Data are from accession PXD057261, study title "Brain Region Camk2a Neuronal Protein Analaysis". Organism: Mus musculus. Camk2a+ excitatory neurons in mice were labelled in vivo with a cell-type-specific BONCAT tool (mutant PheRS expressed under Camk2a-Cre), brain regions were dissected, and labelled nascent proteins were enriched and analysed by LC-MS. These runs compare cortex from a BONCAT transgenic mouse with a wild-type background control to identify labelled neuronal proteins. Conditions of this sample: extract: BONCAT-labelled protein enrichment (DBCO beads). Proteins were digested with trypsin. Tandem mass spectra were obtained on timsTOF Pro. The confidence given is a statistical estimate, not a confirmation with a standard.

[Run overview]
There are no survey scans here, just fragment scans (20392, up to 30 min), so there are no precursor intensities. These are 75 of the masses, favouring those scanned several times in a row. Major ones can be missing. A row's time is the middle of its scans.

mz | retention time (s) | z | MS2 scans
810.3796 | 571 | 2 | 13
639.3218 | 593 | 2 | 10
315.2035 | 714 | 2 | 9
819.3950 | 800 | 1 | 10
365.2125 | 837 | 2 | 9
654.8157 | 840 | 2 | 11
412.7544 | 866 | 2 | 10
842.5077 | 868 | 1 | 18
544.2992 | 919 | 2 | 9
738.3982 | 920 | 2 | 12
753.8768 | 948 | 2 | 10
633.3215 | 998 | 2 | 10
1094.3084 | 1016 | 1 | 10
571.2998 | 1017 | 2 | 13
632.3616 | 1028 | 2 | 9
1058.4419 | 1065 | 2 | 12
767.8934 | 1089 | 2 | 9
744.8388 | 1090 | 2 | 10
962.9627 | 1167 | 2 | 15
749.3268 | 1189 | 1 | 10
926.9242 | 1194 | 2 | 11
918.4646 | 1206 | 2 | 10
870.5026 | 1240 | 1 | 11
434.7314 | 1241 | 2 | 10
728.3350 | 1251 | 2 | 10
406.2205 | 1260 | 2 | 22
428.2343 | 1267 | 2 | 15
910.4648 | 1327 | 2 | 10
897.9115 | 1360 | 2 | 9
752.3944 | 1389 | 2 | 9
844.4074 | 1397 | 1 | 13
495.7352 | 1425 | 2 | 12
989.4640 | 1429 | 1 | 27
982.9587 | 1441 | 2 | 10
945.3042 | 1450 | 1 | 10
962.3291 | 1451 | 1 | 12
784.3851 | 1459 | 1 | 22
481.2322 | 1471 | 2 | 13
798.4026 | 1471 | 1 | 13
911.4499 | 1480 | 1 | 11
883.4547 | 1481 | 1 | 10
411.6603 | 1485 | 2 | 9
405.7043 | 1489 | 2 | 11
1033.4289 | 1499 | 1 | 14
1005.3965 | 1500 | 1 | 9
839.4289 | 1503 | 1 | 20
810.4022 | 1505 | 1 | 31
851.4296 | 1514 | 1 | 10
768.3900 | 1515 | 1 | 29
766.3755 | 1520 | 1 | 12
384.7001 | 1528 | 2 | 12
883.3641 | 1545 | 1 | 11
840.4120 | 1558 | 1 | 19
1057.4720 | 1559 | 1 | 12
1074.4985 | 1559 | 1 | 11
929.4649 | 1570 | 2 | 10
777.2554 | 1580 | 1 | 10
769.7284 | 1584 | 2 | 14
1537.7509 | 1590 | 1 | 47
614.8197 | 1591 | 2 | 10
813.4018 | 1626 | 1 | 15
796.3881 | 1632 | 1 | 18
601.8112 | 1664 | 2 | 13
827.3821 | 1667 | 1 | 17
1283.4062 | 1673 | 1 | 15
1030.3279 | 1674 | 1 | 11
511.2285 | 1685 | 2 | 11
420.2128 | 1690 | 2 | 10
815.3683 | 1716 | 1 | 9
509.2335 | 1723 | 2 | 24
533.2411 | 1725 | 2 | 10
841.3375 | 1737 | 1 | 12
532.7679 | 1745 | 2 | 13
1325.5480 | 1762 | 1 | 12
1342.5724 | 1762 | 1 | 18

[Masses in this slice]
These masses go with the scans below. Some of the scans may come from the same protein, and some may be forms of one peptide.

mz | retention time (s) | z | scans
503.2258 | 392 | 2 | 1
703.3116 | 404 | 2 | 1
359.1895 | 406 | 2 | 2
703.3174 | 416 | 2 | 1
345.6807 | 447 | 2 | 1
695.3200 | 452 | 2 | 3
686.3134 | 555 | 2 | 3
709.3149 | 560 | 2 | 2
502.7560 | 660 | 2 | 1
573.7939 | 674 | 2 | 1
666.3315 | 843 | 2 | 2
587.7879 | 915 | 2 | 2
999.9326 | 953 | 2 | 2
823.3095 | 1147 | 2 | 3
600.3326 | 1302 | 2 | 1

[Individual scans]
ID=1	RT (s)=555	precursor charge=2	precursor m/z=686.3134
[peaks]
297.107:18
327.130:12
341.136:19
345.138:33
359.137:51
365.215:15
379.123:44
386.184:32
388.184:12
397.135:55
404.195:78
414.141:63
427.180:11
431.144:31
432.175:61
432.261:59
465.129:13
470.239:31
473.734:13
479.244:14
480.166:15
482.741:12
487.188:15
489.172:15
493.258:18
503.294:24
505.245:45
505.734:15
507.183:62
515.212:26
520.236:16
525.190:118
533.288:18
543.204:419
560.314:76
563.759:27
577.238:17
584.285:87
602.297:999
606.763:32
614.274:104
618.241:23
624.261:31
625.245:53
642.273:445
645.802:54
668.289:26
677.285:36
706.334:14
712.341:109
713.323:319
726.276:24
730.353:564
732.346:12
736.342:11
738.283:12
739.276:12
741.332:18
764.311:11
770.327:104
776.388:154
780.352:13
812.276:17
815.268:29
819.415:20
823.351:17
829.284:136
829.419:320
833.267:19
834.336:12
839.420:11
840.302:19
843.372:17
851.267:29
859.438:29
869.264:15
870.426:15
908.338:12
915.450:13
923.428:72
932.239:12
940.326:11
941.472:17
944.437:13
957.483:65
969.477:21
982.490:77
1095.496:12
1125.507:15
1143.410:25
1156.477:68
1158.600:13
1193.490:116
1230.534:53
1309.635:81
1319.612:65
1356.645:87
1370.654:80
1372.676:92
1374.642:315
Candidate peptides:
  [Glu->pyro-Glu]-ESSEQVQPTC[Carbamidomethyl]PK | 0.75
From: Tetraspanin-2 (Tspan2, Q922J6), if the peptide is right
Labelled peaks:
327.130,int SEQ-H2O
345.138,int SEQ
359.137,int PTC[Carbamidomethyl]
386.184,y3-H2O
397.135,b4-H2O
404.195,y3
432.175,int SSEQ
470.239,y8-H2O++
479.244,y8++
505.245,y4
515.212,a5
525.190,b5-H2O
543.204,b5
584.285,y5-H2O
602.297,y5
614.274,a6
624.261,b6-H2O
625.245,b6-NH3
642.273,b6
712.341,y6-H2O
713.323,y6-NH3
730.353,y6
770.327,b7
829.419,y7
957.483,y8

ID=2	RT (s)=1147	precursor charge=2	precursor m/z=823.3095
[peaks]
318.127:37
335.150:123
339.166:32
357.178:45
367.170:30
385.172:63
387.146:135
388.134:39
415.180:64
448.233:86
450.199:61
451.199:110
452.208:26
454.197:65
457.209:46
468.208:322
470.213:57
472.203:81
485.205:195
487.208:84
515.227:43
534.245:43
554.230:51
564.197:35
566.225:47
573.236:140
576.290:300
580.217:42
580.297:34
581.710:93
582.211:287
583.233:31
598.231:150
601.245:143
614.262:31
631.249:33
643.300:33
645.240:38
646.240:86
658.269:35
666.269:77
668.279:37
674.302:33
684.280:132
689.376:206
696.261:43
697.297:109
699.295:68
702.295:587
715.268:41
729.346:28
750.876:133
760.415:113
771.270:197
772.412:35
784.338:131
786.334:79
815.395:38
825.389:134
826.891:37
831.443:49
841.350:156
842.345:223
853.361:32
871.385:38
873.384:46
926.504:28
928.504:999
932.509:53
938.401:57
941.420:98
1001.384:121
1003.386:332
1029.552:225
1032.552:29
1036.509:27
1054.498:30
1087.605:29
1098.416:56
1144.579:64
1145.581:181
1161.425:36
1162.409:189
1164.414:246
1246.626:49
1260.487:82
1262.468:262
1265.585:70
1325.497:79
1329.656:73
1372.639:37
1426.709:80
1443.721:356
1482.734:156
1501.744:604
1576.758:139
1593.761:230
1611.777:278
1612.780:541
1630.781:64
Candidate peptides: unassigned

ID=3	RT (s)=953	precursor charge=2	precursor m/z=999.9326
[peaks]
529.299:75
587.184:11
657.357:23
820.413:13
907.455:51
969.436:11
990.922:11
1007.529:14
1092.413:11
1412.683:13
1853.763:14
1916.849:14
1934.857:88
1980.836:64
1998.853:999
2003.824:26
Candidate peptides:
  M[Dioxidation]MEYGTTM[Oxidation]VSYQPLGDK | 0.20
  MM[Dioxidation]EYGTTM[Oxidation]VSYQPLGDK | 0.15
The site of the modification is ambiguous.
From: Glutamate decarboxylase 2 (Gad2, P48320), if the peptide is right
Labelled peaks for the first candidate:
529.299,y5
587.184,b4
657.357,y6
820.413,y7
907.455,y8
990.922,parent-H2O++
1092.413,b9
1412.683,y13
1998.853,parent

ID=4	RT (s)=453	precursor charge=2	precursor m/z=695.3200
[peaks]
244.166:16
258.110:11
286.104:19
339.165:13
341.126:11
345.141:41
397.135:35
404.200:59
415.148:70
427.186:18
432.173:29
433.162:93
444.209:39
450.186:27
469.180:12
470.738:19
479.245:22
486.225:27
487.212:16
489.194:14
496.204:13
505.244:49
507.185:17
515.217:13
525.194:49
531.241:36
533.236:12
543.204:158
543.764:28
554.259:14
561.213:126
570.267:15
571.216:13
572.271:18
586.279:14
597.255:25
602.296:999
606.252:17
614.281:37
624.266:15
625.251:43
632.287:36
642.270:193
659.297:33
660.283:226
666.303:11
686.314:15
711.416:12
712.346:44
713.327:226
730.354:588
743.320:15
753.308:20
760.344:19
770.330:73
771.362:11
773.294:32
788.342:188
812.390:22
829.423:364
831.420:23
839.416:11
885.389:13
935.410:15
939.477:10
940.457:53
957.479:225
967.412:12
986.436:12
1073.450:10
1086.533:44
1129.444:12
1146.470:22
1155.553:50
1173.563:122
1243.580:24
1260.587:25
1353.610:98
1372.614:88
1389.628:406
Candidate peptides:
  ESSEQVQPTC[Carbamidomethyl]PK | 0.99
From: Tetraspanin-2 (Tspan2, Q922J6)
Labelled peaks:
244.166,y2
258.110,int EQ
286.104,b3-H2O
345.141,int SEQ
404.200,y3
415.148,b4-H2O
432.173,int SSEQ
433.162,b4
444.209,int SEQV
470.738,y8-NH3++
479.245,y8++
505.244,y4
543.204,b5-H2O
543.764,y9++
561.213,b5
602.296,y5
632.287,a6
642.270,b6-H2O
660.283,b6
686.314,parent-H2O++
712.346,y6-H2O
713.327,y6-NH3
730.354,y6
760.344,a7
770.330,b7-H2O
788.342,b7
812.390,y7-NH3
829.423,y7
885.389,b8
939.477,y8-H2O
940.457,y8-NH3
957.479,y8
986.436,b9
1086.533,y9
1129.444,b10-NH3
1146.470,b10
1155.553,y10-H2O
1173.563,y10
1243.580,y11-NH3
1260.587,y11
1389.628,parent

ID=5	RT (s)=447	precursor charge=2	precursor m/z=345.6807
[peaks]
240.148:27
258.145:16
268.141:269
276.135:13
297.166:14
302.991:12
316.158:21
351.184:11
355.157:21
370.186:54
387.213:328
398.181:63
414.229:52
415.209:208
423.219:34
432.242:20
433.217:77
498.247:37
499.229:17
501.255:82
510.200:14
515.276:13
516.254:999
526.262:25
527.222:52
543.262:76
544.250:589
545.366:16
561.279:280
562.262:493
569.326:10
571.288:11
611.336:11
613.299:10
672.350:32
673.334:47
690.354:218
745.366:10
Candidate peptides: unknown

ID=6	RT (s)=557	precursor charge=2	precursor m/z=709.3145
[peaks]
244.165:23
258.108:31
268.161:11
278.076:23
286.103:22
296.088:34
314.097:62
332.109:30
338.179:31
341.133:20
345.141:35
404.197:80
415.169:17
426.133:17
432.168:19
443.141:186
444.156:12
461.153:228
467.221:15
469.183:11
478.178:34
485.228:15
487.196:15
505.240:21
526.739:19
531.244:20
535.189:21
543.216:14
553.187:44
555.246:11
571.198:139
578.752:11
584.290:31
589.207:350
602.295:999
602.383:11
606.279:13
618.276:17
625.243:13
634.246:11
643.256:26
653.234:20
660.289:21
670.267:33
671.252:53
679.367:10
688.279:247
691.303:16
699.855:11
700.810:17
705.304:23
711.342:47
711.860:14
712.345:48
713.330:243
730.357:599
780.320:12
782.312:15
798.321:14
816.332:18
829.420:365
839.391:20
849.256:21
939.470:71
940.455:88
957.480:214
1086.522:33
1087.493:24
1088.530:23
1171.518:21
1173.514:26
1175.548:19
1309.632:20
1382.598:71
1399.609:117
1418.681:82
Compared with scan 4, this peptide measures about 27.99 Da heavier. The peaks in common include scan 4's y2, y3, y4, y5, y6, y7, y8 and y9. Moved by the same mass: that scan's b4 to 461.153, b5 to 589.207, b6 to 688.279, b7 to 816.332.
Candidate peptides:
  [Formyl]-ESSEQVQPTC[Carbamidomethyl]PK | 0.80
From: Tetraspanin-2 (Tspan2, Q922J6), if the peptide is right
Labelled peaks:
244.165,y2
258.108,int EQ
314.097,b3-H2O
332.109,b3
345.141,int SEQ
404.197,y3
432.168,int SSEQ
443.141,b4-H2O
461.153,b4
487.196,int QPTC[Carbamidomethyl]
505.240,y4
571.198,b5-H2O
584.290,y5-H2O
589.207,b5
602.295,y5
670.267,b6-H2O
671.252,b6-NH3
688.279,b6
700.810,parent-NH3++
712.345,y6-H2O
713.330,y6-NH3
730.357,y6
798.321,b7-H2O
816.332,b7
829.420,y7
939.470,y8-H2O
940.455,y8-NH3
957.480,y8
1086.522,y9

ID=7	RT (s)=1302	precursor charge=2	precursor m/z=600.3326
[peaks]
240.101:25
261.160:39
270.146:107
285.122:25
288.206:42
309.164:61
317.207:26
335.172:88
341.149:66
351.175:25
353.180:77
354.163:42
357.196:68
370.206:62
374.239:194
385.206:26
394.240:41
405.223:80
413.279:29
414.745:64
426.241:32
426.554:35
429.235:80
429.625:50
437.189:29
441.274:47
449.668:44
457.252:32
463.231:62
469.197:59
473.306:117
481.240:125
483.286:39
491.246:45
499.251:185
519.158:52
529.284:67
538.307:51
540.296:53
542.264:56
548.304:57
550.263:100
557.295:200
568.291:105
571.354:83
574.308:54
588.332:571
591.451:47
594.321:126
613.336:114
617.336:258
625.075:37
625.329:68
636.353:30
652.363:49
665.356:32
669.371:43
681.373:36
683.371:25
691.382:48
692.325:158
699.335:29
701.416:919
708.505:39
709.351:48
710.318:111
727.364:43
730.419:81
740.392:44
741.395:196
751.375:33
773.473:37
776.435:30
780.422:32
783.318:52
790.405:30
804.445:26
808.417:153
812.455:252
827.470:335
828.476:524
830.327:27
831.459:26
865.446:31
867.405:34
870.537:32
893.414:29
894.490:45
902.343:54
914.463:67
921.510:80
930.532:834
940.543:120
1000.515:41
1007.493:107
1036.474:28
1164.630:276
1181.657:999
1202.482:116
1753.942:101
Candidate peptides:
  [Formyl]-IQTQIDVINK | 0.85
From: Calcium-transporting ATPase (Atp2b4, E9Q828)
Labelled peaks:
261.160,y2
270.146,b2
353.180,b3-H2O
354.163,b3-NH3
374.239,y3
441.274,int IDVI
457.252,y8-NH3++
473.306,y4
481.240,b4-H2O
499.251,b4
588.332,y5
594.321,b5-H2O
701.416,y6
709.351,b6-H2O
727.364,b6
808.417,b7-H2O
812.455,y7-NH3
921.510,b8-H2O
930.532,y8

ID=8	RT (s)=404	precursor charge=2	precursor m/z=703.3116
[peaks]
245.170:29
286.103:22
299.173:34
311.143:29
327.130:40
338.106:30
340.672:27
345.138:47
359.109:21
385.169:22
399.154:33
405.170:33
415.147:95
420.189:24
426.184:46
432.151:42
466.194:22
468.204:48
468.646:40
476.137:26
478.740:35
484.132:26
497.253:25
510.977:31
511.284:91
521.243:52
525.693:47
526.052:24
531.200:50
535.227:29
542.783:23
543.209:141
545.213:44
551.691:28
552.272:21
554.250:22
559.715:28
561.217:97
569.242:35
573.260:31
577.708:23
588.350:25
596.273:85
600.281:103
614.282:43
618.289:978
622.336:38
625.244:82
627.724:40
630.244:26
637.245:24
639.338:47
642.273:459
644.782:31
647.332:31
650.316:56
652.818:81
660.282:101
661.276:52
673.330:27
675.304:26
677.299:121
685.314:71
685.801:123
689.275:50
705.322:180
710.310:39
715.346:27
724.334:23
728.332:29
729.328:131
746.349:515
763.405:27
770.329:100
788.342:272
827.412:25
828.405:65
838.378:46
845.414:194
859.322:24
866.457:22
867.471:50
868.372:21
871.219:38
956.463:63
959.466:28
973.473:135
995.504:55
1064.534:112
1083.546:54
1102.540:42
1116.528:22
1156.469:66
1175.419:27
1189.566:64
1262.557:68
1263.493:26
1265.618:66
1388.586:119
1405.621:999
Relative to scan 4, this peptide measures about 15.98 Da heavier. Shared peaks include that scan's b5, b6 and b7. Shifted by that mass: that scan's y3 to 420.189, y5 to 618.289, y6 to 746.349, y7 to 845.414, y8 to 973.473.
Candidate peptides:
  ESSEQVQPTC[Carbamidomethyl]P[Oxidation]K | 0.75
From: Tetraspanin-2 (Tspan2, Q922J6), if the peptide is right
Labelled peaks:
286.103,b3-H2O
327.130,int SEQ-H2O
345.138,int SEQ
415.147,b4-H2O
420.189,y3
521.243,y4
543.209,b5-H2O
561.217,b5
600.281,y5-H2O
618.289,y5
642.273,b6-H2O
660.282,b6
728.332,y6-H2O
729.328,y6-NH3
746.349,y6
770.329,b7-H2O
788.342,b7
827.412,y7-H2O
828.405,y7-NH3
845.414,y7
868.372,b8-NH3
956.463,y8-NH3
973.473,y8
1102.540,y9
1189.566,y10
1405.621,parent

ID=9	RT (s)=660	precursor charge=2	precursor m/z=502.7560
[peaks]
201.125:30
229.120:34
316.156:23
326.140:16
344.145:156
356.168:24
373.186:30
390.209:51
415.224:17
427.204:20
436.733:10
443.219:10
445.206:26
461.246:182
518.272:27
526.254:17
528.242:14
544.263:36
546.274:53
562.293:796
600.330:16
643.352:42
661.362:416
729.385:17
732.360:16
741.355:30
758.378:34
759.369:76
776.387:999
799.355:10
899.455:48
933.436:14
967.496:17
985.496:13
Candidate peptides:
  DIDSLAQRS | 0.99
From: Protein ERGIC-53 (Lman1, Q9D0F3)
Labelled peaks:
201.125,a2
229.120,b2
344.145,b3
373.186,y3-NH3
390.209,y3
461.246,y4
526.254,b5-H2O
544.263,b5
643.352,y6-H2O
661.362,y6
758.378,y7-H2O
759.369,y7-NH3
776.387,y7
899.455,b8

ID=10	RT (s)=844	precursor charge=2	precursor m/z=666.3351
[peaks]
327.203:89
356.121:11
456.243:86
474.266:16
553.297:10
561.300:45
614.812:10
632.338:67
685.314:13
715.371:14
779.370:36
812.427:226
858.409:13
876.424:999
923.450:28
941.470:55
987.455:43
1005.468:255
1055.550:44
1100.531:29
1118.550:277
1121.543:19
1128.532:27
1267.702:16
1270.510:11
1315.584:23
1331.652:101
Candidate peptides:
  NVIEPM[Oxidation]ASEGLR | 0.99
From: Plasma membrane calcium-transporting ATPase 4 (Atp2b4, Q6Q477)
Labelled peaks:
327.203,b3
456.243,b4
474.266,y4
553.297,b5
561.300,y5
632.338,y6
715.371,y7-CH4SO
779.370,y7
812.427,y8-CH4SO
858.409,b8
876.424,y8
923.450,b9-CH4SO
941.470,y9-CH4SO
987.455,b9
1005.468,y9
1100.531,y10-H2O
1118.550,y10

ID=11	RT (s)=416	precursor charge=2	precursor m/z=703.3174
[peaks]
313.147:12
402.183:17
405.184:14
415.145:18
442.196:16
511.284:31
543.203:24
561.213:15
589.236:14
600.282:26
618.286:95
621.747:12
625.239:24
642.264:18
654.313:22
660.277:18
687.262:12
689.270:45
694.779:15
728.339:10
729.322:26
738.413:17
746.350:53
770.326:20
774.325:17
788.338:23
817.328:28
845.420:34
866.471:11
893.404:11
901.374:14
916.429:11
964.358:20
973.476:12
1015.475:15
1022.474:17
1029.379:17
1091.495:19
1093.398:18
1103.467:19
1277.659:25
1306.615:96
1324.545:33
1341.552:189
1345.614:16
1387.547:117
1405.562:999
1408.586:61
Candidate peptides:
  ESSEQVQPTC[Carbamidomethyl]P[Oxidation]K | 0.20
  ESSEQVQP[Oxidation]TC[Carbamidomethyl]PK | 0.20
The site of the modification is ambiguous.
From: Tetraspanin-2 (Tspan2, Q922J6), if the peptide is right
Labelled peaks for the first candidate:
415.145,b4-H2O
543.203,b5-H2O
561.213,b5
600.282,y5-H2O
618.286,y5
642.264,b6-H2O
660.277,b6
728.339,y6-H2O
729.322,y6-NH3
746.350,y6
770.326,b7-H2O
788.338,b7
845.420,y7
973.476,y8

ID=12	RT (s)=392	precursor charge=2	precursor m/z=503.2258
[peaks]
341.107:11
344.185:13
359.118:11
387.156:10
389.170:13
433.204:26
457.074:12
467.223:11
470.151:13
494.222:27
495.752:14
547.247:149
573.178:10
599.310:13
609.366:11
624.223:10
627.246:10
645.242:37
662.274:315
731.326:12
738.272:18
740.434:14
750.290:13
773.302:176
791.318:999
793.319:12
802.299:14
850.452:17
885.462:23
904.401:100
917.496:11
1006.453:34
Candidate peptides:
  TLEDNEER | 0.99
From: Glutamate decarboxylase 2 (Gad2, P48320)
Labelled peaks:
341.107,int EDN-H2O
344.185,b3
359.118,int EDN
387.156,y6-H2O++
433.204,y3
494.222,parent-H2O++
547.247,y4
645.242,y5-NH3
662.274,y5
773.302,y6-H2O
791.318,y6
904.401,y7

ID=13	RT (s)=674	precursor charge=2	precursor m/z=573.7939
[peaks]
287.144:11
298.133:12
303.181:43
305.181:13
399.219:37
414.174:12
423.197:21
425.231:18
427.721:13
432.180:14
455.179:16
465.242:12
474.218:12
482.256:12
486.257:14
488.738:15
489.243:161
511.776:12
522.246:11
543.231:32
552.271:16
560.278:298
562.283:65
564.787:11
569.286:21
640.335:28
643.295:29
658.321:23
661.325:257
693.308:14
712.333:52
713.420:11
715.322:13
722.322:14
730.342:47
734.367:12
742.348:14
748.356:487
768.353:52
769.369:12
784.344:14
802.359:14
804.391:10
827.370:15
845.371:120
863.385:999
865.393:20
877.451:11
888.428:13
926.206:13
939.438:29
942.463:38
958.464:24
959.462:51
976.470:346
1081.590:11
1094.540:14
Candidate peptides:
  GIIDSTAGEQR | 0.99
From: Plasma membrane calcium-transporting ATPase 4 (Atp2b4, Q6Q477)
Labelled peaks:
303.181,y2
399.219,b4
423.197,y8-H2O++
486.257,b5
488.738,y9++
489.243,y4
560.278,y5
564.787,parent-H2O++
569.286,b6-H2O
640.335,b7-H2O
661.325,y6
730.342,y7-H2O
748.356,y7
845.371,y8-H2O
863.385,y8
958.464,y9-H2O
976.470,y9

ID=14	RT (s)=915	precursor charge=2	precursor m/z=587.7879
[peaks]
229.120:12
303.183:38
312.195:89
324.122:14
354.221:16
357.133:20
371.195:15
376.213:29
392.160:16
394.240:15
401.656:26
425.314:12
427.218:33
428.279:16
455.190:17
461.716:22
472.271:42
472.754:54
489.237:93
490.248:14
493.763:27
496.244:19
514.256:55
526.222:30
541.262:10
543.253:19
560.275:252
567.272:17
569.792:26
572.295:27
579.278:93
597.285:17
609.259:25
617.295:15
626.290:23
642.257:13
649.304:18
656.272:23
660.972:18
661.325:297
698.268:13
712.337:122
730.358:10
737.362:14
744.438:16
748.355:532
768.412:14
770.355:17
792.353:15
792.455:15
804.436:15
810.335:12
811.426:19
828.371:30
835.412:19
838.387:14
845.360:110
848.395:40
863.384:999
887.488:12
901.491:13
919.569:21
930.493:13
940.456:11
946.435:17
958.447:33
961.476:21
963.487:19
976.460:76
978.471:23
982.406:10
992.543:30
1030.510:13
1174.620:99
Relative to scan 13, this peptide measures about 27.99 Da heavier. Shared peaks include scan 13's y2, y4, y5, y6, y7, y8 and y9. Shifted by that mass: that scan's b4 to 427.218, b5 to 514.256.
Candidate peptides:
  [Formyl]-GIIDSTAGEQR | 0.90
From: Plasma membrane calcium-transporting ATPase 4 (Atp2b4, Q6Q477)
Labelled peaks:
229.120,int ID
303.183,y2
312.195,b3
427.218,b4
489.237,y4
496.244,b5-H2O
514.256,b5
543.253,y5-NH3
560.275,y5
579.278,parent-NH3++
597.285,b6-H2O
661.325,y6
730.358,y7-H2O
748.355,y7
845.360,y8-H2O
863.384,y8
958.447,y9-H2O
976.460,y9

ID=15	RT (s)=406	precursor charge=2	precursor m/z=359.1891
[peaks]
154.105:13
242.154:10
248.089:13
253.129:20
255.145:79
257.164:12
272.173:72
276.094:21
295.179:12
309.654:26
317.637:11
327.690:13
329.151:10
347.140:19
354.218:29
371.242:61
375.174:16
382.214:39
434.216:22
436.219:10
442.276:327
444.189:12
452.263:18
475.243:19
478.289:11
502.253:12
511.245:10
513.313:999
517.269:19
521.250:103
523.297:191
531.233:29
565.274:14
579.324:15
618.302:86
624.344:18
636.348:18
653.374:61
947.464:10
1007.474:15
Candidate peptides:
  GM[Oxidation]AAVPR | 0.98
From: Glutamate decarboxylase 2 (Gad2, P48320)
Labelled peaks:
255.145,y2-NH3
257.164,y5++
272.173,y2
347.140,b4
354.218,y3-NH3
371.242,y3
442.276,y4
513.313,y5

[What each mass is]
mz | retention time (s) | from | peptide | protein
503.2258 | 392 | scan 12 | TLEDNEER | Gad2
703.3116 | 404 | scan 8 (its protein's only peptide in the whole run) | ESSEQVQPTC[Carbamidomethyl]P[Oxidation]K (uncertain) | Tspan2, if the peptide is right (rests on one peptide)
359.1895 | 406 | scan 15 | GM[Oxidation]AAVPR | Gad2
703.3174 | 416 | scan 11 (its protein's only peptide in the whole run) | ESSEQVQPTC[Carbamidomethyl]P[Oxidation]K (only a guess) | Tspan2, if the peptide is right (rests on one peptide)
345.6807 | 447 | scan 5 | unknown | -
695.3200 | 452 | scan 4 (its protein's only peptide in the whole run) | ESSEQVQPTC[Carbamidomethyl]PK | Tspan2 (rests on one peptide)
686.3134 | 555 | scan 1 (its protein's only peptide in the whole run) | [Glu->pyro-Glu]-ESSEQVQPTC[Carbamidomethyl]PK (uncertain) | Tspan2, if the peptide is right (rests on one peptide)
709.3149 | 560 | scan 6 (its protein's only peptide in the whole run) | [Formyl]-ESSEQVQPTC[Carbamidomethyl]PK (uncertain) | Tspan2, if the peptide is right (rests on one peptide)
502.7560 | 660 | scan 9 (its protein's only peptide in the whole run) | DIDSLAQRS | Lman1 (rests on one peptide)
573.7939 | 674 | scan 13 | GIIDSTAGEQR | Atp2b4
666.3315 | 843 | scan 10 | NVIEPM[Oxidation]ASEGLR | Atp2b4
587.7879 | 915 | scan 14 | [Formyl]-GIIDSTAGEQR | Atp2b4
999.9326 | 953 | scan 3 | M[Dioxidation]MEYGTTM[Oxidation]VSYQPLGDK (only a guess) | Gad2, if the peptide is right
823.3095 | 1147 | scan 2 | unknown | -
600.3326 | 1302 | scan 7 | [Formyl]-IQTQIDVINK | Atp2b4

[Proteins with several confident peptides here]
- Scans 10, 13 and 14: 2 peptides of Plasma membrane calcium-transporting ATPase 4 (Atp2b4, Q6Q477). These scans cover residues 626-637 and 768-778 of its 1205 residues.
- Scans 12 and 15: 2 peptides of Glutamate decarboxylase 2 (Gad2, P48320). These scans cover residues 266-272 and 515-522 of its 585 residues. Scan 3 may belong here too.